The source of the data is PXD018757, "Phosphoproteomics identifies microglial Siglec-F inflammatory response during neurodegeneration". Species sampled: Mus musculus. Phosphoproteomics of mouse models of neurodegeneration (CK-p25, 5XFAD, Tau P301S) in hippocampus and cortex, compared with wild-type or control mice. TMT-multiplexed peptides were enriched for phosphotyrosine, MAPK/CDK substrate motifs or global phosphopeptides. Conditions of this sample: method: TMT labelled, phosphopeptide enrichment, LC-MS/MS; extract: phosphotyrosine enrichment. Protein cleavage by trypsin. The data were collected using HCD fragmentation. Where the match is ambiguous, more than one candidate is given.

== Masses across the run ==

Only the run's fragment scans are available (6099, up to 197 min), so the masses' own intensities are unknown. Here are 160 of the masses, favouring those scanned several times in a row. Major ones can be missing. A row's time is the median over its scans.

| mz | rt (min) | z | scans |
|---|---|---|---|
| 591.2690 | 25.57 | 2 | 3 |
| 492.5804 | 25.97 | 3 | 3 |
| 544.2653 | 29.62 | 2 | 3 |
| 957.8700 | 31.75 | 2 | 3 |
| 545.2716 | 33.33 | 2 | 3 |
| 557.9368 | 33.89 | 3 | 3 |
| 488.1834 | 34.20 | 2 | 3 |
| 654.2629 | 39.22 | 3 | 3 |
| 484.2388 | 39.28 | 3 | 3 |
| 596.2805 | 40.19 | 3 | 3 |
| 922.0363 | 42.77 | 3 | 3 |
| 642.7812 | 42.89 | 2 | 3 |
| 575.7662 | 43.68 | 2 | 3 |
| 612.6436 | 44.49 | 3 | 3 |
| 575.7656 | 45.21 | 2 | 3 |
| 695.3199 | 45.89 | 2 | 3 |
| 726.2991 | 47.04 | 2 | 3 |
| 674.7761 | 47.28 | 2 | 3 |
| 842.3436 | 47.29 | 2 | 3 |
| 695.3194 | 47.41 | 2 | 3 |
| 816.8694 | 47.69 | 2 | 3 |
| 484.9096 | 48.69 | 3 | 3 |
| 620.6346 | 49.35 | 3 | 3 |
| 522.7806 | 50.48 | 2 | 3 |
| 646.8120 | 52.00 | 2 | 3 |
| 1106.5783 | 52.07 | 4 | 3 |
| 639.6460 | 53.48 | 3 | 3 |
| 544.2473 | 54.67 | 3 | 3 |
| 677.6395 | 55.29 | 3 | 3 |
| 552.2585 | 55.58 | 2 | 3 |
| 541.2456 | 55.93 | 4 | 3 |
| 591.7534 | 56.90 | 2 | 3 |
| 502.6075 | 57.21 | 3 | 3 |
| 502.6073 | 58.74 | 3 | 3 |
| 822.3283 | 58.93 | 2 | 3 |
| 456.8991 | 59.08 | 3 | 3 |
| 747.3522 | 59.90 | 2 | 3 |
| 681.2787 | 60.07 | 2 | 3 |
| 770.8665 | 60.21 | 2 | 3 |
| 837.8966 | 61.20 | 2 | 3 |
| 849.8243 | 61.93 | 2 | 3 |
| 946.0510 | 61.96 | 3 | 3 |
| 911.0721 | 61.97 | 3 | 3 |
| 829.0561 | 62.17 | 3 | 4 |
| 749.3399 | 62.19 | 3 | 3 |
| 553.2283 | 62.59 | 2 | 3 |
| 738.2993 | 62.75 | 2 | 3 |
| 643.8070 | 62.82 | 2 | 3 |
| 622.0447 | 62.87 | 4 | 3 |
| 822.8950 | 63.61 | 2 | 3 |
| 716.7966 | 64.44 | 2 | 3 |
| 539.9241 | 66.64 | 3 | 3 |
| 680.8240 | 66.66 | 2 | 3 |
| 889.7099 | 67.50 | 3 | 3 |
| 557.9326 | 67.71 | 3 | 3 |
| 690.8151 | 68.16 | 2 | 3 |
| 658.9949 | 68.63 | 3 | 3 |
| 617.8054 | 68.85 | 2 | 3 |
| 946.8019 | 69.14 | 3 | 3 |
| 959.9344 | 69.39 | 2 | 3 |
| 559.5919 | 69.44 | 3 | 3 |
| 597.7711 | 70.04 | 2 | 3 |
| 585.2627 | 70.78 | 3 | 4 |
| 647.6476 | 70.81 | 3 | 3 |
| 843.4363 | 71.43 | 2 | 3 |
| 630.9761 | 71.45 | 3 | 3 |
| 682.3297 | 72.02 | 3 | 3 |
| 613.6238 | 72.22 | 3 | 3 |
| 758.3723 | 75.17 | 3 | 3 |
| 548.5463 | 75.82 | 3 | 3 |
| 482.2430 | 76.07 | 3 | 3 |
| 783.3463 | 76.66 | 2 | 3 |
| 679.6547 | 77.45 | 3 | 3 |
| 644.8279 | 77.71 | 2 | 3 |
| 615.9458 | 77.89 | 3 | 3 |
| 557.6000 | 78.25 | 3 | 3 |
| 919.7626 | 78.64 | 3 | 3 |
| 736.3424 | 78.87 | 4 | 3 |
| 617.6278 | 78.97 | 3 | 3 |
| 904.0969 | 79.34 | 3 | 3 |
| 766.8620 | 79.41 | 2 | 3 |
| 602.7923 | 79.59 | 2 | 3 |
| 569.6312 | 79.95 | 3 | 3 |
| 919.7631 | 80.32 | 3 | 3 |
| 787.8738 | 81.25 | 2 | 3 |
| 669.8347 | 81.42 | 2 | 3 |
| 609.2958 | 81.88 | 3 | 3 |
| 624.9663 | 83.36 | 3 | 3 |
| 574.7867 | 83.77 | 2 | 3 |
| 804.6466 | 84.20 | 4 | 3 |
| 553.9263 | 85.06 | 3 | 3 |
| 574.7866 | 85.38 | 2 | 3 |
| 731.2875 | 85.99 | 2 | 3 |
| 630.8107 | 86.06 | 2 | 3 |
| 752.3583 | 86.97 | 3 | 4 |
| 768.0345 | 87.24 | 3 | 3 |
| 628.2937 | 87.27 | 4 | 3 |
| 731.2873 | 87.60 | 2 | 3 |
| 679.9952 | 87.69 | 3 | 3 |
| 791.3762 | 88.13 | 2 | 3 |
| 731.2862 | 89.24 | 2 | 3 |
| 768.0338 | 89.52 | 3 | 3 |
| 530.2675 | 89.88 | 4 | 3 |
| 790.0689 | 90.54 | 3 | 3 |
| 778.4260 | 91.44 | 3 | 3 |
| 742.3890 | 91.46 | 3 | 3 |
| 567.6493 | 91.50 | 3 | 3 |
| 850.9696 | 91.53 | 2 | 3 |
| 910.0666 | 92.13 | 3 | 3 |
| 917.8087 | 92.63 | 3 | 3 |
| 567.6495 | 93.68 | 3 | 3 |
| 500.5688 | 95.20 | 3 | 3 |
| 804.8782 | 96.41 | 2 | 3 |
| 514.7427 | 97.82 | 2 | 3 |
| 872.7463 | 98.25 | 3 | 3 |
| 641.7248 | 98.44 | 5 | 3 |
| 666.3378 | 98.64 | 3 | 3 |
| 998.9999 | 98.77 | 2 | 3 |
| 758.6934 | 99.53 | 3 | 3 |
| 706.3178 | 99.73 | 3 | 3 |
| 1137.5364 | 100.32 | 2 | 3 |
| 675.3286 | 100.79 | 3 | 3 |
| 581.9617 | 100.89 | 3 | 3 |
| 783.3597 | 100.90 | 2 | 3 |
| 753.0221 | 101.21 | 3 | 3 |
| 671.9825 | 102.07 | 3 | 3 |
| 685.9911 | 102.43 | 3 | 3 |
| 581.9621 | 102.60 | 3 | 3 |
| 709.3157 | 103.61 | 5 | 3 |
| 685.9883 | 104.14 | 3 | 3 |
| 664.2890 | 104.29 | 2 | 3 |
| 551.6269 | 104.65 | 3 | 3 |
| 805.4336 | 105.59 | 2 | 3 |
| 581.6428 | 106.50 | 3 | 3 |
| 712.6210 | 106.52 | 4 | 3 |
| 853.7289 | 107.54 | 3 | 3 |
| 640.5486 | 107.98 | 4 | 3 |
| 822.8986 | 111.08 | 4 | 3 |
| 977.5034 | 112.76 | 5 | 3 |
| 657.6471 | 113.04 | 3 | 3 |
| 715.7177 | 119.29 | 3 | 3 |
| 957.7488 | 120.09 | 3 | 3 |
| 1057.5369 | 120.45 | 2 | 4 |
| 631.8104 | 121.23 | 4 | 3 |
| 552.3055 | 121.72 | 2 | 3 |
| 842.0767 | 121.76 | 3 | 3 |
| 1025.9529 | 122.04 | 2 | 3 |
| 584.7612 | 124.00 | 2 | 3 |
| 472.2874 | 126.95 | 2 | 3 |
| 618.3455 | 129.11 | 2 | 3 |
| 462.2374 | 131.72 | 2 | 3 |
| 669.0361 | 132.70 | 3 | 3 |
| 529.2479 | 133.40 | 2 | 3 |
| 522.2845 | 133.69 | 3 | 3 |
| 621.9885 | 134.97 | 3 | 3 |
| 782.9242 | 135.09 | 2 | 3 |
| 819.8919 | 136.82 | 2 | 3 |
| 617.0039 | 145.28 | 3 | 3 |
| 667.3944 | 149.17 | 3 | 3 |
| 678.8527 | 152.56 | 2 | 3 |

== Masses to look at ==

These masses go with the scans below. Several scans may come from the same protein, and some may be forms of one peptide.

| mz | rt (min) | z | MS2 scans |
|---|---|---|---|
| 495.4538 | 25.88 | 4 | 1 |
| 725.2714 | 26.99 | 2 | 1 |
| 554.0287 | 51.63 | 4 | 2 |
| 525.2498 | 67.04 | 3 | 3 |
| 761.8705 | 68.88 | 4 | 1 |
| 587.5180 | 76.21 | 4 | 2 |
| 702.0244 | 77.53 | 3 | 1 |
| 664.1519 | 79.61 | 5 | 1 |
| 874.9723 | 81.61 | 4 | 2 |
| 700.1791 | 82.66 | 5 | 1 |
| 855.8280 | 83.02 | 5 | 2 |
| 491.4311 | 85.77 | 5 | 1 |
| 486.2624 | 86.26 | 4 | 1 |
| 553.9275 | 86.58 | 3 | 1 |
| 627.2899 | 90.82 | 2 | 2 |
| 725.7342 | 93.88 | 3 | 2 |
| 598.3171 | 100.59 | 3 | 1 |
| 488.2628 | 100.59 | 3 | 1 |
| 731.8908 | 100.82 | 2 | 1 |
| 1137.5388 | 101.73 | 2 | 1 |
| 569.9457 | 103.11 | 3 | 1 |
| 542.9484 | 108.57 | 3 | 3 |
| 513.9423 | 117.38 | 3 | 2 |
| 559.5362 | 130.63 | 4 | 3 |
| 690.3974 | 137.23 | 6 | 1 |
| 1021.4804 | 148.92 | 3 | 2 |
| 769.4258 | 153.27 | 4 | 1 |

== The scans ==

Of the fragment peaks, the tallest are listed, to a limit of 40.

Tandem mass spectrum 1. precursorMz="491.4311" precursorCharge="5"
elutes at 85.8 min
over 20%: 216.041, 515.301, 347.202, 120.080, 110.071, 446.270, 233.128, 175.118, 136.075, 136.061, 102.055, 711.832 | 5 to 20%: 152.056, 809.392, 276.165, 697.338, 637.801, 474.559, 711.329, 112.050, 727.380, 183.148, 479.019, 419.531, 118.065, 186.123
Assigned peaks: 102.055 -> imm E; 110.071 -> imm H; 120.080 -> imm F; 136.075 -> imm Y; 175.118 -> y1+; 276.165 -> y2+; 347.202 -> y3+; 446.270 -> y4+; 474.559 -> b11+++; 515.301 -> b3+; 637.801 -> b10++; 711.329 -> b11++; 727.380 -> b5+; 809.392 -> b13-H3PO4++
Sequence: [+229.1629]-VADPDHDHTGFLT[+79.9663]EYVATR
Confidence: 0.55
Runners-up: [+229.1629]-VADPDHDHTGFLTEY[+79.9663]VATR, 0.40
Source protein: Mitogen-activated protein kinase 1 (Mapk1, P63085)

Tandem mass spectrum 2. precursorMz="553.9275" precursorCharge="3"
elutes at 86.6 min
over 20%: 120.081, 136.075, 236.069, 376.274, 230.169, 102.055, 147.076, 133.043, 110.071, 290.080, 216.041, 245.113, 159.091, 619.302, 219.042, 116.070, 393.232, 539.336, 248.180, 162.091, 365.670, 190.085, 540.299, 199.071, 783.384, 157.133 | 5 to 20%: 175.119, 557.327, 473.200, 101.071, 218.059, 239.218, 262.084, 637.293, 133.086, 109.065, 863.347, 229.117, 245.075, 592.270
Assigned peaks: 101.071 -> imm Q; 102.055 -> imm E; 120.081 -> imm F; 136.075 -> imm Y; 216.041 -> imm Y(ph); 230.169 -> cleaved tag; 365.670 -> y3-H2O++; 376.274 -> y1+; 393.232 -> b1+; 540.299 -> b2+; 619.302 -> y2+; 783.384 -> b4+
Sequence: [+229.1629]-YFQDEEY[+79.9663]K[+229.1629]
Confidence: 0.98
Source protein: Synaptic vesicle glycoprotein 2B (Sv2b, Q8BG39)

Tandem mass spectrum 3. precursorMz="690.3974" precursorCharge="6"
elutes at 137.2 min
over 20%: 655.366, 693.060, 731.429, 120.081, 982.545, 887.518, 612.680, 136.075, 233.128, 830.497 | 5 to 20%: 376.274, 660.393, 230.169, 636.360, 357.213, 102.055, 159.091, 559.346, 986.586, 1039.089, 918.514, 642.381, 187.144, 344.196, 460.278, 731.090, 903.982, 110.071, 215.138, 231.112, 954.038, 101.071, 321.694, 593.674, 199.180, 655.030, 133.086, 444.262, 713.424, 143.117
Assigned peaks: 101.071 -> imm Q; 102.055 -> imm E; 120.081 -> imm F; 187.144 -> internal TL-CO; 215.138 -> internal TL; 230.169 -> cleaved tag; 376.274 -> y1+; 460.278 -> b2+; 559.346 -> b3+; 593.674 -> y9+++; 612.680 -> y10+++; 636.360 -> y11+++; 642.381 -> b4-H2O+; 655.366 -> y12+++; 660.393 -> b4+; 693.060 -> y13+++; 713.424 -> b5-H2O+; 731.429 -> b5+; 830.497 -> b6+; 887.518 -> b7+; 918.514 -> y10++; 954.038 -> y11++; 982.545 -> y12++; 986.586 -> b8+; 1039.089 -> y13++
Sequence: [+229.1629]-MVVTAVGVNSQTGIIFTLLGAGGEEEEK[+229.1629]K[+229.1629]DK[+229.1629]
Confidence: 0.90
Source protein: Plasma membrane calcium-transporting ATPase 2 (Atp2b2, Q9R0K7)

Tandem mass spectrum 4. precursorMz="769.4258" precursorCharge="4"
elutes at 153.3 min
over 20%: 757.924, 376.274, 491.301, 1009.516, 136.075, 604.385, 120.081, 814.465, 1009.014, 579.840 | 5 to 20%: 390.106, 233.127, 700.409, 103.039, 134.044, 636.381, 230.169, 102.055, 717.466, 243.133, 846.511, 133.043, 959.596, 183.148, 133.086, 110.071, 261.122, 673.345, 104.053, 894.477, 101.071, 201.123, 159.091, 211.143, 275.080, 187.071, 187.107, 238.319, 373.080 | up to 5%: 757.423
Assigned peaks: 101.071 -> imm Q; 102.055 -> imm E; 133.043 -> imm C(cam); 230.169 -> cleaved tag; 243.133 -> internal IE; 275.080 -> internal C[+57.0215]N; 376.274 -> y1+; 390.106 -> internal C[+57.0215]ND; 491.301 -> y2+; 579.840 -> b6++; 604.385 -> y3+; 636.381 -> b7++; 700.409 -> b8++; 717.466 -> y4+; 757.924 -> b9++; 814.465 -> b10++; 846.511 -> y5+; 894.477 -> b11++; 959.596 -> y6+; 1009.014 -> b13++; 1009.516 -> b13++ 13C
Sequence: [+229.1629]-EK[+229.1629]IEAELQDIC[+57.0215]NDVLELLDK[+229.1629]
Confidence: 0.99
Source protein: 14-3-3 protein beta/alpha (Ywhab, Q9CQV8)

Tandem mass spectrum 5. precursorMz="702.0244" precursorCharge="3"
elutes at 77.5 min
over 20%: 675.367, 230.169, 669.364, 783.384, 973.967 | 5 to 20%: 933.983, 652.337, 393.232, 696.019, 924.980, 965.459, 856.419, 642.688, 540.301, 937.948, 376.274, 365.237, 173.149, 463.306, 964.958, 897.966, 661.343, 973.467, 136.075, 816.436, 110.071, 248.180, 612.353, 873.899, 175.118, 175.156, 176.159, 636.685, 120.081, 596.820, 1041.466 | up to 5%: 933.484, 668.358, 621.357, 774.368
Against scan 2, the neutral mass is about 444.29 Da heavier. Shared peaks include scan 2's b1+, b2+, b4+ and y1+.
Assigned peaks: 120.081 -> imm F; 136.075 -> imm Y; 230.169 -> cleaved tag; 365.237 -> a1+; 376.274 -> y1+; 393.232 -> b1+; 463.306 -> y2+; 540.301 -> b2+; 596.820 -> y5++; 652.337 -> y6-H2O++; 661.343 -> y6++; 668.358 -> b3+; 669.364 -> precursor-H3PO4+++; 696.019 -> precursor-H2O+++; 774.368 -> y8-NH3++; 783.384 -> b4+; 856.419 -> y9++; 1041.466 -> b6+
Sequence: [+229.1629]-YFQDEEY[+79.9663]K[+229.1629]SK[+229.1629]
Confidence: 0.98
Source protein: Synaptic vesicle glycoprotein 2B (Sv2b, Q8BG39)

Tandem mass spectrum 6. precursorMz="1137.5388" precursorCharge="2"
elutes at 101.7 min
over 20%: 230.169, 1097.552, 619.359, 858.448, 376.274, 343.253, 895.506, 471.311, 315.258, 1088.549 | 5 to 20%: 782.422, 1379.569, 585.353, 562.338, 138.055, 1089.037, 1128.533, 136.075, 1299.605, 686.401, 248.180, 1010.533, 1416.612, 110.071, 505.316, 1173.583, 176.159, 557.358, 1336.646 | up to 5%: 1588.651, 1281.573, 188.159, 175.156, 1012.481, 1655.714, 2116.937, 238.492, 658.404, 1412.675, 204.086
Assigned peaks: 136.075 -> imm Y; 230.169 -> cleaved tag; 315.258 -> a1+; 343.253 -> b1+; 376.274 -> y1+; 471.311 -> b2+; 505.316 -> y2+; 557.358 -> a3+; 562.338 -> y3+; 585.353 -> b3+; 619.359 -> y4+; 658.404 -> a4+; 686.401 -> b4+; 782.422 -> y5+; 858.448 -> b6+; 895.506 -> y6+; 1010.533 -> y7+; 1088.549 -> precursor-H3PO4++; 1128.533 -> precursor-H2O++; 1379.569 -> b9+; 1416.612 -> y9+; 1655.714 -> b11+
Sequence: [+229.1629]-IQNTGDY[+79.9663]YDLYGGEK[+229.1629]
Confidence: 0.95
Runners-up: [+229.1629]-IQNTGDYY[+79.9663]DLYGGEK[+229.1629], 0.05
Source protein: Tyrosine-protein phosphatase non-receptor type 11 (Ptpn11, P35235)

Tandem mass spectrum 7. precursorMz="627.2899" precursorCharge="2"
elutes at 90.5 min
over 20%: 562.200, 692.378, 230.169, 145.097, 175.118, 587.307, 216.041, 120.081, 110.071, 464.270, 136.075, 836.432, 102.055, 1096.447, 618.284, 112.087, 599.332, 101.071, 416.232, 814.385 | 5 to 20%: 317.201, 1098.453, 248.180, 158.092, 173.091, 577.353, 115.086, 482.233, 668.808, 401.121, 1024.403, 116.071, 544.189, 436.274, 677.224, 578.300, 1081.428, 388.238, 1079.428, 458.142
Assigned peaks: 112.087 -> imm R-NH3; 120.081 -> imm F; 136.075 -> imm Y; 158.092 -> y1-NH3+; 175.118 -> y1+; 216.041 -> imm Y(ph); 230.169 -> cleaved tag; 317.201 -> b1+; 401.121 -> y2-NH3+; 436.274 -> a2+; 458.142 -> y3-NH3+; 464.270 -> b2+; 544.189 -> y4-H2O+; 562.200 -> y4+; 577.353 -> b3+; 578.300 -> precursor-H3PO4++; 618.284 -> precursor-H2O++; 677.224 -> y5+; 692.378 -> b4+; 836.432 -> b6+
Sequence: [+229.1629]-SFLDSGY[+79.9663]R
Confidence: 0.99
Source protein: Vinculin (Vcl, Q64727)

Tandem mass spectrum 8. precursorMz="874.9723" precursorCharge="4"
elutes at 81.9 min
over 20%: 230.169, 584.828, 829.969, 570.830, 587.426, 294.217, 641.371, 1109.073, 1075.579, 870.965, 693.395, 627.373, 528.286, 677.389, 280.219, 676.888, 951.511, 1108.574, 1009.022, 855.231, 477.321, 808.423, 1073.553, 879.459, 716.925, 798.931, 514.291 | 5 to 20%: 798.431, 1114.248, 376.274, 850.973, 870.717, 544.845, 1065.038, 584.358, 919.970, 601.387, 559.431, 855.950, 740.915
Assigned peaks: 230.169 -> cleaved tag; 294.217 -> b1++; 376.274 -> y1+; 477.321 -> y2+; 528.286 -> b4++; 559.431 -> a1+; 584.358 -> internal PEK[+229.1629]; 584.828 -> b5++; 587.426 -> b1+; 641.371 -> b6++; 676.888 -> b7++; 677.389 -> b7++ 13C; 693.395 -> y4+; 716.925 -> y9++; 740.915 -> b8++; 798.431 -> b9++; 798.931 -> b9++ 13C; 808.423 -> y5+; 829.969 -> y11++; 870.717 -> precursor-NH3++++; 870.965 -> precursor-NH3++++ 13C; 879.459 -> y6+; 919.970 -> b11++; 951.511 -> y13++; 1009.022 -> y14++; 1075.579 -> y8+; 1108.574 -> y16++; 1109.073 -> y16++ 13C
Sequence: [+229.1629]-K[+229.1629]PY[+79.9663]QLIAQDNEPEK[+229.1629]PVADSETK[+229.1629]
Confidence: 0.99
Source protein: Excitatory amino acid transporter 1 (Slc1a3, P56564)

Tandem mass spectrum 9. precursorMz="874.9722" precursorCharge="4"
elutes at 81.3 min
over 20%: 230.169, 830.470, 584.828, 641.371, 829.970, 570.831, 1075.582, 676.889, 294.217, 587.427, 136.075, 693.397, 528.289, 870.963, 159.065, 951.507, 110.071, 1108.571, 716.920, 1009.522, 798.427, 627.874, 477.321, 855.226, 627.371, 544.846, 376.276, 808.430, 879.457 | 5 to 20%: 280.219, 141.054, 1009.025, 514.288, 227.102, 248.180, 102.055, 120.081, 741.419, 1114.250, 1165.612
The same precursor as scan 8. Recurring here: that scan's y5+, y6+, y8+, y9++, y11++, y13++, y14++ and y16++.
Assigned peaks: 102.055 -> imm E; 136.075 -> imm Y; 227.102 -> internal EP; 230.169 -> cleaved tag; 294.217 -> b1++; 376.276 -> y1+; 477.321 -> y2+; 528.289 -> b4++; 584.828 -> b5++; 587.427 -> b1+; 641.371 -> b6++; 676.889 -> b7++; 693.397 -> y4+; 716.920 -> y9++; 798.427 -> b9++; 808.430 -> y5+; 829.970 -> y11++; 830.470 -> y11++ 13C; 879.457 -> y6+; 951.507 -> y13++; 1009.025 -> y14++; 1009.522 -> y14++ 13C; 1075.582 -> y8+; 1108.571 -> y16++
Sequence: [+229.1629]-K[+229.1629]PY[+79.9663]QLIAQDNEPEK[+229.1629]PVADSETK[+229.1629]
Confidence: 0.99
Source protein: Excitatory amino acid transporter 1 (Slc1a3, P56564)

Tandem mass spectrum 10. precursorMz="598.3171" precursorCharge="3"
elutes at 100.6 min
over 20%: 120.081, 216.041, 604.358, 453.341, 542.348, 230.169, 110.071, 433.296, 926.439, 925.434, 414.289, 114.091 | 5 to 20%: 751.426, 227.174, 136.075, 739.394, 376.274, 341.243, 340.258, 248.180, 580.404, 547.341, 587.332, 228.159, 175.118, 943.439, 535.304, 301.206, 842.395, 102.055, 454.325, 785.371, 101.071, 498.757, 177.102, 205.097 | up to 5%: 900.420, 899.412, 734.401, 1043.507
Assigned peaks: 101.071 -> imm Q; 120.081 -> imm F; 136.075 -> imm Y; 177.102 -> internal FG-CO; 205.097 -> internal FG; 216.041 -> imm Y(ph); 230.169 -> cleaved tag; 301.206 -> b1+; 376.274 -> y1+; 414.289 -> b2+; 433.296 -> y2+; 542.348 -> b3+; 547.341 -> y3+; 587.332 -> y4-NH3+; 604.358 -> y4+; 734.401 -> y5-NH3+; 751.426 -> y5+; 785.371 -> b4+; 842.395 -> b5+; 925.434 -> b6-H2O+; 926.439 -> b6-H2O+ 13C; 943.439 -> b6+
Sequence: [+229.1629]-ALQY[+79.9663]GTVFGNGK[+229.1629]
Confidence: 0.99
Source protein: Phospholipid-transporting ATPase IA (Atp8a1, P70704)

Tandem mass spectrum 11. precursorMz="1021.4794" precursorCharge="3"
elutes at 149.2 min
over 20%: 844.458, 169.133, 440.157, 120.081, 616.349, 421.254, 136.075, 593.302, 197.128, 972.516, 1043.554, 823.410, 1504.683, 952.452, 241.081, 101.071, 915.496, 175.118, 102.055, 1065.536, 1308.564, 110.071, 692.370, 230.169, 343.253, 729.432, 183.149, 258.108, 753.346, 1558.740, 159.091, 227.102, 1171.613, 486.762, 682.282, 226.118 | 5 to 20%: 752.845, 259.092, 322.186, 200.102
Assigned peaks: 101.071 -> imm Q; 102.055 -> imm E; 120.081 -> imm F; 136.075 -> imm Y; 169.133 -> internal PV-CO; 175.118 -> y1+; 197.128 -> internal PV; 200.102 -> internal AQ; 227.102 -> internal EP; 230.169 -> cleaved tag; 241.081 -> internal EE-H2O; 258.108 -> internal QE; 259.092 -> internal EE; 322.186 -> y2+; 343.253 -> b1+; 421.254 -> y3+; 440.157 -> internal PVY[+79.9663]; 593.302 -> y5+; 616.349 -> b4+; 682.282 -> internal PVY[+79.9663]IE; 692.370 -> y6+; 729.432 -> b5+; 752.845 -> y12++; 753.346 -> y12++ 13C; 823.410 -> y7+; 844.458 -> b6+; 915.496 -> b7+; 952.452 -> y8+; 972.516 -> b8+; 1043.554 -> b9+; 1065.536 -> y9+; 1171.613 -> b10+; 1308.564 -> y10+; 1504.683 -> y12+; 1558.740 -> b13+
Sequence: [+229.1629]-ITGDLDAGAQEEEPVY[+79.9663]IEMVGDVFR
Confidence: 0.99
Source protein: Neuronal tyrosine-phosphorylated phosphoinositide-3-kinase adapter 1 (Nyap1, Q6PFX7)

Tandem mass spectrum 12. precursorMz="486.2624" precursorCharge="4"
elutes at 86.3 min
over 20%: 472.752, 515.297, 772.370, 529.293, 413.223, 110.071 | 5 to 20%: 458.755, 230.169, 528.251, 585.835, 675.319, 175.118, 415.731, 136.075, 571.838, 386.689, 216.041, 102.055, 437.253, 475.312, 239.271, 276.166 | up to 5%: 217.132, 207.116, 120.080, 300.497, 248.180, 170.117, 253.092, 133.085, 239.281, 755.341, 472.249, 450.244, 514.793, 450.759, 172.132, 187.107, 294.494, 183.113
Assigned peaks: 110.071 -> imm H; 120.080 -> imm F; 136.075 -> imm Y; 175.118 -> y1+; 207.116 -> y3++; 216.041 -> imm Y(ph); 230.169 -> cleaved tag; 253.092 -> internal DH; 276.166 -> y2+; 386.689 -> y6++; 413.223 -> y3+; 415.731 -> b2++; 472.752 -> b3++; 528.251 -> y4+; 529.293 -> b4++; 585.835 -> b5++; 675.319 -> y5+; 755.341 -> y6-NH3+; 772.370 -> y6+
Sequence: [+229.1629]-Y[+79.9663]K[+229.1629]NILPFDHTR
Confidence: 0.99
Source protein: Tyrosine-protein phosphatase non-receptor type 11 (Ptpn11, P35235)

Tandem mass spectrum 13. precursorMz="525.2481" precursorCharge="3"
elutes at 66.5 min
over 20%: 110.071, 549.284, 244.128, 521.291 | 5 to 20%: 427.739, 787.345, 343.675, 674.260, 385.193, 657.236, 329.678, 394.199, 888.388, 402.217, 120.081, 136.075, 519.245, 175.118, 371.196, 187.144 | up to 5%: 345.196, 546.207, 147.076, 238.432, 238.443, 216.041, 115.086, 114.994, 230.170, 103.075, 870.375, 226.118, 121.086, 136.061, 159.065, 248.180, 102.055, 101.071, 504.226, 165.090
Assigned peaks: 101.071 -> imm Q; 110.071 -> imm H; 120.081 -> imm F; 121.086 -> imm F 13C; 136.075 -> imm Y; 175.118 -> y1+; 216.041 -> imm Y(ph); 230.170 -> cleaved tag; 343.675 -> b4++; 345.196 -> b1+; 385.193 -> b5-H2O++; 394.199 -> b5++; 402.217 -> b2+; 504.226 -> y7-H2O++; 519.245 -> precursor-H2O+++; 521.291 -> a3+; 546.207 -> y3+; 549.284 -> b3+; 657.236 -> y4-NH3+; 674.260 -> y4+; 787.345 -> y5+; 870.375 -> y6-H2O+; 888.388 -> y6+
Sequence: [+229.1629]-DGFHTLQY[+79.9663]QR
Confidence: 0.99
Source protein: Disks large-associated protein 2 (Dlgap2, Q8BJ42)

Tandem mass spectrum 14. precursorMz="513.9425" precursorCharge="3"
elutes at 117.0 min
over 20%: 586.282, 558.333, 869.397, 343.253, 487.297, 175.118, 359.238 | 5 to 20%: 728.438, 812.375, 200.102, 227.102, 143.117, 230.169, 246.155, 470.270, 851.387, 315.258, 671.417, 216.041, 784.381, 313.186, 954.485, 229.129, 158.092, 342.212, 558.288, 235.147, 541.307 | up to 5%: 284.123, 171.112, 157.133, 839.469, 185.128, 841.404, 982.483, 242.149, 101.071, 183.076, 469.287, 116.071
Assigned peaks: 101.071 -> imm Q; 143.117 -> internal GL-CO; 157.133 -> internal LA-CO; 158.092 -> y1-NH3+; 171.112 -> internal GL; 175.118 -> y1+; 185.128 -> internal LA; 200.102 -> internal AQ; 216.041 -> imm Y(ph); 227.102 -> internal PE; 229.129 -> y2-NH3+; 230.169 -> cleaved tag; 242.149 -> internal QL; 246.155 -> y2+; 284.123 -> internal PEG; 313.186 -> internal LAQ; 315.258 -> a1+; 342.212 -> y3-NH3+; 343.253 -> b1+; 359.238 -> y3+; 469.287 -> y4-H2O+; 470.270 -> y4-NH3+; 487.297 -> y4+; 541.307 -> y5-NH3+; 558.288 -> a2+; 558.333 -> y5+; 586.282 -> b2+; 671.417 -> y6+; 728.438 -> y7+; 784.381 -> a4+; 812.375 -> b4+; 839.469 -> y8-H2O+; 841.404 -> a5+; 851.387 -> b5-H2O+; 869.397 -> b5+; 954.485 -> a6+; 982.483 -> b6+
Sequence: [+229.1629]-LY[+79.9663]PEGLAQLAR
Confidence: 0.99
Source protein: V-type proton ATPase subunit d 1 (Atp6v0d1, P51863)

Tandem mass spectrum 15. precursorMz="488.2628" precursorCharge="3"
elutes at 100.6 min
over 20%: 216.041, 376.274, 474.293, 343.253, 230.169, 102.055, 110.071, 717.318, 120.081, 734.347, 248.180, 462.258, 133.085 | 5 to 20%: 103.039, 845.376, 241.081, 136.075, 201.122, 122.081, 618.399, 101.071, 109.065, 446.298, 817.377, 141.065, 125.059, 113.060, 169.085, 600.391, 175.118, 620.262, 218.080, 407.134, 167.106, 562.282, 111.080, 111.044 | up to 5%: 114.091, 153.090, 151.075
Assigned peaks: 101.071 -> imm Q; 102.055 -> imm E; 136.075 -> imm Y; 216.041 -> imm Y(ph); 230.169 -> cleaved tag; 343.253 -> b1+; 376.274 -> y1+; 446.298 -> a2+; 474.293 -> b2+; 600.391 -> y3-H2O+; 618.399 -> y3+; 717.318 -> b3+; 845.376 -> b4+
Sequence: [+229.1629]-LMY[+79.9663]QELK[+229.1629]
Confidence: 0.98
Source protein: 5'-3' exonuclease PLD3 (Pld3, O35405)

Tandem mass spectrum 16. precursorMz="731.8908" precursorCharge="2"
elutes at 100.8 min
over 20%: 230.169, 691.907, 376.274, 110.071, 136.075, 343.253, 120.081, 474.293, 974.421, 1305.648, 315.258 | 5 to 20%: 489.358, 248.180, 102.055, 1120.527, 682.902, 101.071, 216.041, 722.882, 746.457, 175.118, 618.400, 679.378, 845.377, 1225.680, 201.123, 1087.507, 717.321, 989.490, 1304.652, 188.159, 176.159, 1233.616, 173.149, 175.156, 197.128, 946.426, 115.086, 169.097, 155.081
Same neutral mass as scan 15, at another charge and at about the same time. Shared peaks include that scan's b1+, b2+, b3+, b4+, y1+ and y3+.
Assigned peaks: 101.071 -> imm Q; 102.055 -> imm E; 136.075 -> imm Y; 216.041 -> imm Y(ph); 230.169 -> cleaved tag; 315.258 -> a1+; 343.253 -> b1+; 376.274 -> y1+; 474.293 -> b2+; 489.358 -> y2+; 618.400 -> y3+; 682.902 -> precursor-H3PO4++; 717.321 -> b3+; 722.882 -> precursor-H2O++; 746.457 -> y4+; 845.377 -> b4+; 946.426 -> a5+; 974.421 -> b5+; 989.490 -> y5+; 1087.507 -> b6+; 1120.527 -> y6+
Sequence: [+229.1629]-LMY[+79.9663]QELK[+229.1629]
Confidence: 0.99
Source protein: 5'-3' exonuclease PLD3 (Pld3, O35405)

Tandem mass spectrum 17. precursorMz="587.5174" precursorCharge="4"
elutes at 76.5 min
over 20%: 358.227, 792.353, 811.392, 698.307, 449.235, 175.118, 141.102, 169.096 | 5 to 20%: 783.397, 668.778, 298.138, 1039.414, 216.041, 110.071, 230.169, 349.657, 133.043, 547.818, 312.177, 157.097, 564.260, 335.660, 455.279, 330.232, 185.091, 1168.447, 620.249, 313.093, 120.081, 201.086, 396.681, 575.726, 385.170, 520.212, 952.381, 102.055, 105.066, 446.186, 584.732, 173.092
Assigned peaks: 102.055 -> imm E; 110.071 -> imm H; 133.043 -> imm C(cam); 141.102 -> internal PA-CO; 157.097 -> internal SP-CO; 169.096 -> internal PA; 173.092 -> internal AE-CO; 175.118 -> y1+; 185.091 -> internal SP; 201.086 -> internal AE; 216.041 -> imm Y(ph); 230.169 -> cleaved tag; 298.138 -> internal PAE; 312.177 -> y2+; 330.232 -> a1+; 358.227 -> b1+; 385.170 -> internal SPAE; 396.681 -> y6++; 446.186 -> y11+++; 449.235 -> y3+; 455.279 -> b2+; 520.212 -> y8++; 564.260 -> y4+; 575.726 -> y9-H2O++; 584.732 -> y9++; 620.249 -> y10++; 668.778 -> y11++; 698.307 -> b3+; 783.397 -> a4+; 792.353 -> y6+; 811.392 -> b4+; 952.381 -> y7+; 1039.414 -> y8+; 1168.447 -> y9+
Sequence: [+229.1629]-QPY[+79.9663]LLSPAESC[+57.0215]PMDHHR
Confidence: 0.99
Source protein: Disks large-associated protein 2 (Dlgap2, Q8BJ42)

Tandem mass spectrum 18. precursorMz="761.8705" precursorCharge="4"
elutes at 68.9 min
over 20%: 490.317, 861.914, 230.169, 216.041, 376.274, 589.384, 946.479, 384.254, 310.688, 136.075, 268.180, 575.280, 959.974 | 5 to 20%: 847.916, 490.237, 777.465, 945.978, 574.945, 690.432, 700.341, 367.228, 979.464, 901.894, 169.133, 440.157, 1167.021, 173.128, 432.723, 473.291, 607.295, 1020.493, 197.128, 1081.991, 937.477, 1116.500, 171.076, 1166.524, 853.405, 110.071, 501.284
Assigned peaks: 136.075 -> imm Y; 230.169 -> cleaved tag; 376.274 -> y1+; 473.291 -> y2-NH3+; 490.317 -> y2+
Sequence: [+229.1629]-MSPWPQDSRGGLYNSMDSLDSNK[+229.1629] as its M+1 isotope
Confidence: 0.55
Runners-up: something else, 0.45
Source protein: Disks large-associated protein 2 (Dlgap2, Q8BJ42), if the peptide is right

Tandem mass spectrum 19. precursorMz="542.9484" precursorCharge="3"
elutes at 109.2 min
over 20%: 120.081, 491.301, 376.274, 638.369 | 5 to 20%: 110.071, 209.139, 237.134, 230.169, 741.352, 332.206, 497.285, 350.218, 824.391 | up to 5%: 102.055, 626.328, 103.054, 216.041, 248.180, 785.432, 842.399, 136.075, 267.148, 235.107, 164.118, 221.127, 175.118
Assigned peaks: 102.055 -> imm E; 110.071 -> imm H; 120.081 -> imm F; 209.139 -> a2+; 230.169 -> cleaved tag; 237.134 -> b2+; 332.206 -> b3-H2O+; 350.218 -> b3+; 376.274 -> y1+; 491.301 -> y2+; 497.285 -> b4+; 626.328 -> b5+; 638.369 -> y3+; 741.352 -> b6+; 785.432 -> y4+; 824.391 -> b7-H2O+; 842.399 -> b7+
Sequence: HVLFEDTFFDK[+229.1629]
Confidence: 0.99
Source protein: Synaptic vesicle glycoprotein 2B (Sv2b, Q8BG39)

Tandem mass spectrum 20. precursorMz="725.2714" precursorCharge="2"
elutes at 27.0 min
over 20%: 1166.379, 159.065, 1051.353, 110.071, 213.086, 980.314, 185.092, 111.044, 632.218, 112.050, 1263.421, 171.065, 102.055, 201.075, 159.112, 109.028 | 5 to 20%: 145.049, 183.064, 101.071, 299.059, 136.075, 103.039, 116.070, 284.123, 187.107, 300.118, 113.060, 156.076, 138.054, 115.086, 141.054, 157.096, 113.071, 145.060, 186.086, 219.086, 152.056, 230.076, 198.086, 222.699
Assigned peaks: -
Sequence: unassigned

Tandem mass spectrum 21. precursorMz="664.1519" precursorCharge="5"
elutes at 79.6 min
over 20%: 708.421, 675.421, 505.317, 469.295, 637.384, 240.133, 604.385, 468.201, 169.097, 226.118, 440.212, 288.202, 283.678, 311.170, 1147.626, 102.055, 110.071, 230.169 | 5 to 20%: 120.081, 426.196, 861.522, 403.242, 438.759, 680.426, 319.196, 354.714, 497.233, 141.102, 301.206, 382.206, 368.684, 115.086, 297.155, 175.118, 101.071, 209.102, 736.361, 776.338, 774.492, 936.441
Assigned peaks: 101.071 -> imm Q; 102.055 -> imm E; 141.102 -> internal PA-CO; 169.097 -> internal PA; 226.118 -> internal PQ; 230.169 -> cleaved tag; 240.133 -> internal APA; 297.155 -> internal PQA; 301.206 -> b1+; 311.170 -> internal APAA; 382.206 -> internal PAAAA; 426.196 -> internal AEPQ; 440.212 -> internal PAAAE; 469.295 -> b3+; 497.233 -> internal PQAEA; 505.317 -> y2+; 604.385 -> y3+; 637.384 -> b5+; 675.421 -> y4+; 680.426 -> a6+; 708.421 -> b6+; 774.492 -> y5+; 861.522 -> y6+; 1147.626 -> b11+
Sequence: [+229.1629]-APAPAAPAAAEPQAEAPAAAASSEQSVAVK[+229.1629]E
Confidence: 0.90
Source protein: Brain acid soluble protein 1 (Basp1, Q91XV3)

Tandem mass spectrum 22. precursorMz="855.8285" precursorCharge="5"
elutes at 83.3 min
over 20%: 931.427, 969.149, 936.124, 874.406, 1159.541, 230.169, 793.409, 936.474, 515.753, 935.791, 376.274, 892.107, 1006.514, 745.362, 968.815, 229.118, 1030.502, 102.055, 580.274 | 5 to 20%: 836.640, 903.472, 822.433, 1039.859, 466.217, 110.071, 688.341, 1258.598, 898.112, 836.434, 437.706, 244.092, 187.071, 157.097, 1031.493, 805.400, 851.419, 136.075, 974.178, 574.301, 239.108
Assigned peaks: 102.055 -> imm E; 110.071 -> imm H; 136.075 -> imm Y; 157.097 -> internal GV; 187.071 -> internal GE; 229.118 -> internal VE; 230.169 -> cleaved tag; 244.092 -> internal NE; 376.274 -> y1+; 574.301 -> b3+; 688.341 -> b5+; 745.362 -> b6+; 793.409 -> y9++; 874.406 -> b7+; 931.427 -> b8+; 935.791 -> y17+++; 936.124 -> y17+++ 13C; 968.815 -> y18+++; 969.149 -> y18+++ 13C; 1006.514 -> y19+++; 1030.502 -> b9+; 1159.541 -> b10+; 1258.598 -> b11+
Sequence: [+229.1629]-NETGGGEGVEVLVNEPYEK[+229.1629]DDGEK[+229.1629]GQY[+79.9663]THK[+229.1629]
Confidence: 0.80
Runners-up: [+229.1629]-NETGGGEGVEVLVNEPYEK[+229.1629]DDGEK[+229.1629]GQYT[+79.9663]HK[+229.1629], 0.05; something else, 0.15
Source protein: Phosphatidylinositol transfer protein alpha isoform (Pitpna, P53810)

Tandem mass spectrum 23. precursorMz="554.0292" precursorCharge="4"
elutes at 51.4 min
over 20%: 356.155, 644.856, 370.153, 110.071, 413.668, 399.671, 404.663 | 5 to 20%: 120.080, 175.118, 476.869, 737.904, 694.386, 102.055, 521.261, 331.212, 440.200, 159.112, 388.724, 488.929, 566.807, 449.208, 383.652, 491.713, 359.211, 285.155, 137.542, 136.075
Assigned peaks: 102.055 -> imm E; 110.071 -> imm H; 136.075 -> imm Y; 175.118 -> y1+; 285.155 -> internal GVQ; 331.212 -> y3++; 359.211 -> b1+; 370.153 -> b3++; 388.724 -> y4++; 404.663 -> b4-H2O++; 413.668 -> b4++; 491.713 -> b6++; 566.807 -> y7++; 644.856 -> y9++; 694.386 -> y10++; 737.904 -> y11++
Sequence: [+229.1629]-EY[+79.9663]HSVGVQVEDEK[+229.1629]R
Confidence: 0.99
Source protein: Disks large-associated protein 2 (Dlgap2, Q8BJ42)

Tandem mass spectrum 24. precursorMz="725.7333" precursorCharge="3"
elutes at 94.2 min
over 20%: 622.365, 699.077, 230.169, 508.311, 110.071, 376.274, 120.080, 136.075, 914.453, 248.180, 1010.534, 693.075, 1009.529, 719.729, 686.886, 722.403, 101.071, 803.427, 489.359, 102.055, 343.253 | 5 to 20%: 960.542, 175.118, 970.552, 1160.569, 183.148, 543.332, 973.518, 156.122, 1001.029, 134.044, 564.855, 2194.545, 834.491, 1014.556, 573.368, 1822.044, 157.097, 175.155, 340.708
Assigned peaks: 102.055 -> imm E; 136.075 -> imm Y; 230.169 -> cleaved tag; 343.253 -> b1+; 376.274 -> y1+; 489.359 -> y2+; 508.311 -> b5++; 543.332 -> b3+; 564.855 -> b6++; 622.365 -> b7++; 686.886 -> b8++; 693.075 -> precursor-H3PO4+++; 719.729 -> precursor-H2O+++; 722.403 -> b9++; 803.427 -> y4+; 914.453 -> y5-H2O+; 1160.569 -> y7+
Sequence: [+229.1629]-LAEK[+229.1629]DLDEAY[+79.9663]LK[+229.1629]
Confidence: 0.99
Source protein: Protein shisa-7 (Shisa7, Q8C3Q5)

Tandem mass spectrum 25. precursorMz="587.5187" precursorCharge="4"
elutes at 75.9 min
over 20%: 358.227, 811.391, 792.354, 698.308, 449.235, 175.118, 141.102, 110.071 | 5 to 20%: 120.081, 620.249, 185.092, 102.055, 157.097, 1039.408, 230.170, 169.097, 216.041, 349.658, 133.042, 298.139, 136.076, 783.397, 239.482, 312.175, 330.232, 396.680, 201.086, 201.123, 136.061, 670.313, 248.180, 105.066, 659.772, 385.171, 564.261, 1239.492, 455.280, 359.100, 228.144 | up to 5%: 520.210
Same precursor as scan 17. The peaks in common include that scan's y2+, y3+, y4+, y6+, y6++, y8+, y8++ and y10++.
Assigned peaks: 102.055 -> imm E; 110.071 -> imm H; 133.042 -> imm C(cam); 136.076 -> imm Y; 141.102 -> internal PA-CO; 157.097 -> internal SP-CO; 169.097 -> internal PA; 175.118 -> y1+; 185.092 -> internal SP; 201.086 -> internal AE; 201.123 -> internal LS; 216.041 -> imm Y(ph); 230.170 -> cleaved tag; 298.139 -> internal PAE; 312.175 -> y2+; 330.232 -> a1+; 358.227 -> b1+; 385.171 -> internal SPAE; 396.680 -> y6++; 449.235 -> y3+; 455.280 -> b2+; 520.210 -> y8++; 564.261 -> y4+; 620.249 -> y10++; 659.772 -> y11-H2O++; 670.313 -> a3+; 698.308 -> b3+; 783.397 -> a4+; 792.354 -> y6+; 811.391 -> b4+; 1039.408 -> y8+; 1239.492 -> y10+
Sequence: [+229.1629]-QPY[+79.9663]LLSPAESC[+57.0215]PMDHHR
Confidence: 0.99
Source protein: Disks large-associated protein 2 (Dlgap2, Q8BJ42)

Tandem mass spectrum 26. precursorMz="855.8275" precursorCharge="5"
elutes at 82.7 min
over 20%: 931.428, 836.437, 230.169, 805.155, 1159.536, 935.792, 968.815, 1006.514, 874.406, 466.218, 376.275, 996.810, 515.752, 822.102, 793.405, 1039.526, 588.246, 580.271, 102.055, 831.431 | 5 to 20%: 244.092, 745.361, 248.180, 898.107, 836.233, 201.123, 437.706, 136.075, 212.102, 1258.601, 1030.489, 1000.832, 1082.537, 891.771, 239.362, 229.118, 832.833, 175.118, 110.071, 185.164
Assigned peaks: 102.055 -> imm E; 110.071 -> imm H; 136.075 -> imm Y; 201.123 -> internal VE-CO; 229.118 -> internal VE; 230.169 -> cleaved tag; 244.092 -> internal NE; 376.275 -> y1+; 745.361 -> b6+; 793.405 -> y9++; 836.233 -> precursor-H3PO4^5; 836.437 -> precursor-H3PO4^5 13C; 874.406 -> b7+; 931.428 -> b8+; 935.792 -> y17+++; 968.815 -> y18+++; 1006.514 -> y19+++; 1030.489 -> b9+; 1039.526 -> y20+++; 1082.537 -> y21+++; 1159.536 -> b10+; 1258.601 -> b11+
Sequence: [+229.1629]-NETGGGEGVEVLVNEPYEK[+229.1629]DDGEK[+229.1629]GQY[+79.9663]THK[+229.1629]
Confidence: 0.85
Runners-up: something else, 0.15
Source protein: Phosphatidylinositol transfer protein alpha isoform (Pitpna, P53810)

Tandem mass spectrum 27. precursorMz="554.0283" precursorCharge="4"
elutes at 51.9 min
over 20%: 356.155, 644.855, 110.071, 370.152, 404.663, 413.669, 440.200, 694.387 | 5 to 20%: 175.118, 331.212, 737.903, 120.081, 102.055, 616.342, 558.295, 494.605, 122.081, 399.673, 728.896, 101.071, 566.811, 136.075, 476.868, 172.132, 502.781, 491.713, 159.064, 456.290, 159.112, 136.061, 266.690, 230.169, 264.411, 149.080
Same precursor as scan 23. The peaks in common include scan 23's b4++, b6++, y1+, y3++, y7++, y9++, y10++ and y11++.
Assigned peaks: 101.071 -> imm Q; 102.055 -> imm E; 110.071 -> imm H; 136.075 -> imm Y; 175.118 -> y1+; 230.169 -> cleaved tag; 266.690 -> y2++; 331.212 -> y3++; 370.152 -> b3++; 404.663 -> b4-H2O++; 413.669 -> b4++; 491.713 -> b6++; 502.781 -> y6++; 558.295 -> y7-NH3++; 566.811 -> y7++; 616.342 -> y8++; 644.855 -> y9++; 694.387 -> y10++; 728.896 -> y11-H2O++; 737.903 -> y11++
Sequence: [+229.1629]-EY[+79.9663]HSVGVQVEDEK[+229.1629]R
Confidence: 0.99
Source protein: Disks large-associated protein 2 (Dlgap2, Q8BJ42)

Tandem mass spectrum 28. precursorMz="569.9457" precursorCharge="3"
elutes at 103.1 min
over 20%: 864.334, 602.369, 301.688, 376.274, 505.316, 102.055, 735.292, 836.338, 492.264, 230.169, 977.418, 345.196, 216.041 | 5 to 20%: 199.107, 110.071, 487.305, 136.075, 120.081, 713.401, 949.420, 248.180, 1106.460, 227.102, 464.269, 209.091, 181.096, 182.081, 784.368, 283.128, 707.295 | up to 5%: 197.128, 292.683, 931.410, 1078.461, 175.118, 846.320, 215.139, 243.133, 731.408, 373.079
Assigned peaks: 102.055 -> imm E; 120.081 -> imm F; 136.075 -> imm Y; 199.107 -> internal EP-CO; 209.091 -> internal EP-H2O; 215.139 -> internal EL-CO; 216.041 -> imm Y(ph); 227.102 -> internal EP; 230.169 -> cleaved tag; 243.133 -> internal EL; 292.683 -> y3-H2O++; 301.688 -> y3++; 345.196 -> b1+; 373.079 -> internal Y[+79.9663]E; 376.274 -> y1+; 464.269 -> a2+; 487.305 -> y2-H2O+; 492.264 -> b2+; 505.316 -> y2+; 602.369 -> y3+; 707.295 -> a3+; 713.401 -> y4-H2O+; 731.408 -> y4+; 735.292 -> b3+; 836.338 -> a4+; 846.320 -> b4-H2O+; 864.334 -> b4+; 949.420 -> a5+; 977.418 -> b5+; 1078.461 -> a6+; 1106.460 -> b6+
Sequence: [+229.1629]-DFY[+79.9663]ELEPEK[+229.1629]
Confidence: 0.99
Source protein: Glycogen phosphorylase, brain form (Pygb, Q8CI94)

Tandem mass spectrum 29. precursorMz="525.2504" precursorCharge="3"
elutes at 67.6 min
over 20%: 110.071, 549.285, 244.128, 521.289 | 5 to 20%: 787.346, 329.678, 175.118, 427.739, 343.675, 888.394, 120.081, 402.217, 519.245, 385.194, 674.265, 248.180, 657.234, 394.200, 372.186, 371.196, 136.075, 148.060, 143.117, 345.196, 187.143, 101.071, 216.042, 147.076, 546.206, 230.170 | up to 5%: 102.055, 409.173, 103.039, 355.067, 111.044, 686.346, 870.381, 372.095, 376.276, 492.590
Same precursor as scan 13. The peaks in common include scan 13's b3+, b4++, b5++, y1+, y3+, y4+, y5+ and y6+.
Assigned peaks: 101.071 -> imm Q; 110.071 -> imm H; 120.081 -> imm F; 136.075 -> imm Y; 175.118 -> y1+; 216.042 -> imm Y(ph); 230.170 -> cleaved tag; 343.675 -> b4++; 345.196 -> b1+; 372.095 -> internal QY[+79.9663]; 385.194 -> b5-H2O++; 394.200 -> b5++; 402.217 -> b2+; 492.590 -> precursor-H3PO4+++; 519.245 -> precursor-H2O+++; 521.289 -> a3+; 546.206 -> y3+; 549.285 -> b3+; 657.234 -> y4-NH3+; 674.265 -> y4+; 686.346 -> b4+; 787.346 -> y5+; 870.381 -> y6-H2O+; 888.394 -> y6+
Sequence: [+229.1629]-DGFHTLQY[+79.9663]QR
Confidence: 0.99
Source protein: Disks large-associated protein 2 (Dlgap2, Q8BJ42)

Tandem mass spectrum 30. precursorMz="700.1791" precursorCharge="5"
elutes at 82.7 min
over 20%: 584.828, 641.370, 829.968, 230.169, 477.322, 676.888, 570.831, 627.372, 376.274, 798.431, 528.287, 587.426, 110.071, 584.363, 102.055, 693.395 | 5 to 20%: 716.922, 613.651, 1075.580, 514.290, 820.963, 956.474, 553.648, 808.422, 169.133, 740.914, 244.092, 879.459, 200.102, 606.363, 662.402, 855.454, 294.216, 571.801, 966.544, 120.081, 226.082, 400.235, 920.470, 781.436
The same neutral mass as scan 9, in a different charge state. The peaks in common include scan 9's y1+, y2+, y4+, y5+, y6+, y8+, y9++ and y11++.
Assigned peaks: 102.055 -> imm E; 200.102 -> internal AQ; 230.169 -> cleaved tag; 244.092 -> internal QD; 294.216 -> b1++; 376.274 -> y1+; 477.322 -> y2+; 528.287 -> b4++; 553.648 -> y11+++; 584.363 -> internal PEK[+229.1629]; 584.828 -> b5++; 587.426 -> b1+; 606.363 -> y3+; 641.370 -> b6++; 676.888 -> b7++; 693.395 -> y4+; 716.922 -> y9++; 740.914 -> b8++; 781.436 -> y10++; 798.431 -> b9++; 808.422 -> y5+; 820.963 -> y11-H2O++; 829.968 -> y11++; 855.454 -> b10++; 879.459 -> y6+; 1075.580 -> y8+
Sequence: [+229.1629]-K[+229.1629]PY[+79.9663]QLIAQDNEPEK[+229.1629]PVADSETK[+229.1629]
Confidence: 0.99
Source protein: Excitatory amino acid transporter 1 (Slc1a3, P56564)

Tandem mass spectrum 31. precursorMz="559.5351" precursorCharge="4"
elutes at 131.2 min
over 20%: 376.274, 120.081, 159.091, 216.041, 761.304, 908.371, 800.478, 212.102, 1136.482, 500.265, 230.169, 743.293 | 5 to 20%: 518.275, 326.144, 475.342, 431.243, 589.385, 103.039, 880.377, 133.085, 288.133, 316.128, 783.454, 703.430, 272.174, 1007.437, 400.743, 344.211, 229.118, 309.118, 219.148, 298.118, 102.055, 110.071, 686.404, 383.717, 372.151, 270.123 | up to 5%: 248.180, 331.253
Assigned peaks: 102.055 -> imm E; 120.081 -> imm F; 159.091 -> imm W; 212.102 -> internal PN; 216.041 -> imm Y(ph); 229.118 -> internal VE; 230.169 -> cleaved tag; 288.133 -> internal EW-CO; 298.118 -> internal EW-H2O; 316.128 -> internal EW; 326.144 -> internal PNN; 344.211 -> b1+; 376.274 -> y1+; 400.743 -> y5++; 431.243 -> b2+; 475.342 -> y2+; 500.265 -> b3-H2O+; 518.275 -> b3+; 589.385 -> y3+; 686.404 -> y4-NH3+; 703.430 -> y4+; 743.293 -> b4-H2O+; 761.304 -> b4+; 783.454 -> y5-NH3+; 800.478 -> y5+; 880.377 -> a5+; 908.371 -> b5+; 1007.437 -> b6+; 1136.482 -> b7+
Sequence: [+229.1629]-NSSY[+79.9663]FVEWIPNNVK[+229.1629]
Confidence: 0.99
Source protein: Tubulin beta-2A chain (Tubb2a, Q7TMM9) (or a close relative)

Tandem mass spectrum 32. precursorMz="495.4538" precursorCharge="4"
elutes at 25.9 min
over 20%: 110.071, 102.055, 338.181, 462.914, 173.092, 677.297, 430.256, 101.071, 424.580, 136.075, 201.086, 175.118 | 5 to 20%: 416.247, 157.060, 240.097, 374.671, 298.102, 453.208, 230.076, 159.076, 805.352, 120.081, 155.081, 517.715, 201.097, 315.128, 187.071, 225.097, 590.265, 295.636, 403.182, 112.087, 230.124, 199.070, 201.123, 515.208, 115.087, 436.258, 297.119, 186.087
Assigned peaks: -
Sequence: no reliable match

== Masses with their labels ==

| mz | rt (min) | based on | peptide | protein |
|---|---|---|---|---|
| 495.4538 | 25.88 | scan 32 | unknown | - |
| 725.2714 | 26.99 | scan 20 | unknown | - |
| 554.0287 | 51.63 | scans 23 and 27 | [+229.1629]-EY[+79.9663]HSVGVQVEDEK[+229.1629]R | Dlgap2 |
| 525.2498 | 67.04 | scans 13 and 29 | [+229.1629]-DGFHTLQY[+79.9663]QR | Dlgap2 |
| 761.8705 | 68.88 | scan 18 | [+229.1629]-MSPWPQDSRGGLYNSMDSLDSNK[+229.1629] as its M+1 isotope (uncertain) | Dlgap2, if the peptide is right |
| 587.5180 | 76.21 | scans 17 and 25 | [+229.1629]-QPY[+79.9663]LLSPAESC[+57.0215]PMDHHR | Dlgap2 |
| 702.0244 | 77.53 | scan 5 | [+229.1629]-YFQDEEY[+79.9663]K[+229.1629]SK[+229.1629] | Sv2b |
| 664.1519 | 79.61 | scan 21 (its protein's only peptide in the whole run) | [+229.1629]-APAPAAPAAAEPQAEAPAAAASSEQSVAVK[+229.1629]E | Basp1 (rests on one peptide) |
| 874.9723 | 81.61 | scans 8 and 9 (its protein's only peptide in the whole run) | [+229.1629]-K[+229.1629]PY[+79.9663]QLIAQDNEPEK[+229.1629]PVADSETK[+229.1629] | Slc1a3 (rests on one peptide) |
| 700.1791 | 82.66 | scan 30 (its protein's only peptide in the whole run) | [+229.1629]-K[+229.1629]PY[+79.9663]QLIAQDNEPEK[+229.1629]PVADSETK[+229.1629] | Slc1a3 (rests on one peptide) |
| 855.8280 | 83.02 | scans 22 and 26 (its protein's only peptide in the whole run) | [+229.1629]-NETGGGEGVEVLVNEPYEK[+229.1629]DDGEK[+229.1629]GQY[+79.9663]THK[+229.1629] | Pitpna (rests on one peptide) |
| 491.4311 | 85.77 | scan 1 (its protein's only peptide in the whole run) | [+229.1629]-VADPDHDHTGFLT[+79.9663]EYVATR (site uncertain) | Mapk1 (rests on one peptide) |
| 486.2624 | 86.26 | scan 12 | [+229.1629]-Y[+79.9663]K[+229.1629]NILPFDHTR | Ptpn11 |
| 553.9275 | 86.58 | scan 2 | [+229.1629]-YFQDEEY[+79.9663]K[+229.1629] | Sv2b |
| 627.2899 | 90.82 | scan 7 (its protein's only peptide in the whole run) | [+229.1629]-SFLDSGY[+79.9663]R | Vcl (rests on one peptide) |
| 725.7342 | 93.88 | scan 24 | [+229.1629]-LAEK[+229.1629]DLDEAY[+79.9663]LK[+229.1629] | Shisa7 |
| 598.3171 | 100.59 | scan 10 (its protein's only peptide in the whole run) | [+229.1629]-ALQY[+79.9663]GTVFGNGK[+229.1629] | Atp8a1 (rests on one peptide) |
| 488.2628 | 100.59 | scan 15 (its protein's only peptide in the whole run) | [+229.1629]-LMY[+79.9663]QELK[+229.1629] | Pld3 (rests on one peptide) |
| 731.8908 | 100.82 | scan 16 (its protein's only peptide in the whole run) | [+229.1629]-LMY[+79.9663]QELK[+229.1629] | Pld3 (rests on one peptide) |
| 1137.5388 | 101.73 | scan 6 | [+229.1629]-IQNTGDY[+79.9663]YDLYGGEK[+229.1629] (site uncertain) | Ptpn11 |
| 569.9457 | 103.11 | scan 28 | [+229.1629]-DFY[+79.9663]ELEPEK[+229.1629] | Pygb |
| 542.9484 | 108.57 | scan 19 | HVLFEDTFFDK[+229.1629] | Sv2b |
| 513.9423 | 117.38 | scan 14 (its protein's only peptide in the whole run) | [+229.1629]-LY[+79.9663]PEGLAQLAR | Atp6v0d1 (rests on one peptide) |
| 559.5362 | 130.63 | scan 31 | [+229.1629]-NSSY[+79.9663]FVEWIPNNVK[+229.1629] | Tubb2a (or a close relative) |
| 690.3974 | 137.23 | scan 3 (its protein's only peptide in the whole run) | [+229.1629]-MVVTAVGVNSQTGIIFTLLGAGGEEEEK[+229.1629]K[+229.1629]DK[+229.1629] | Atp2b2 (rests on one peptide) |
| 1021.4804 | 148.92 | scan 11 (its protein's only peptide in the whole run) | [+229.1629]-ITGDLDAGAQEEEPVY[+79.9663]IEMVGDVFR | Nyap1 (rests on one peptide) |
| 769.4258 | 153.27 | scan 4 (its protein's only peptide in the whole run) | [+229.1629]-EK[+229.1629]IEAELQDIC[+57.0215]NDVLELLDK[+229.1629] | Ywhab (rests on one peptide) |

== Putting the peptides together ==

- Scans 2, 5 and 19: 3 peptides of Synaptic vesicle glycoprotein 2B (Sv2b, Q8BG39). These scans cover residues 417-426 and 466-476 of its 683 residues.
- Scans 6 and 12: 2 peptides of Tyrosine-protein phosphatase non-receptor type 11 (Ptpn11, P35235). These scans cover residues 56-70 and 279-289 of its 593 residues.
- Scans 13, 17, 23, 25, 27 and 29: 3 peptides of Disks large-associated protein 2 (Dlgap2, Q8BJ42). These scans cover residues 121-137, 208-217 and 754-767 of its 1059 residues. Scan 18 may belong here too.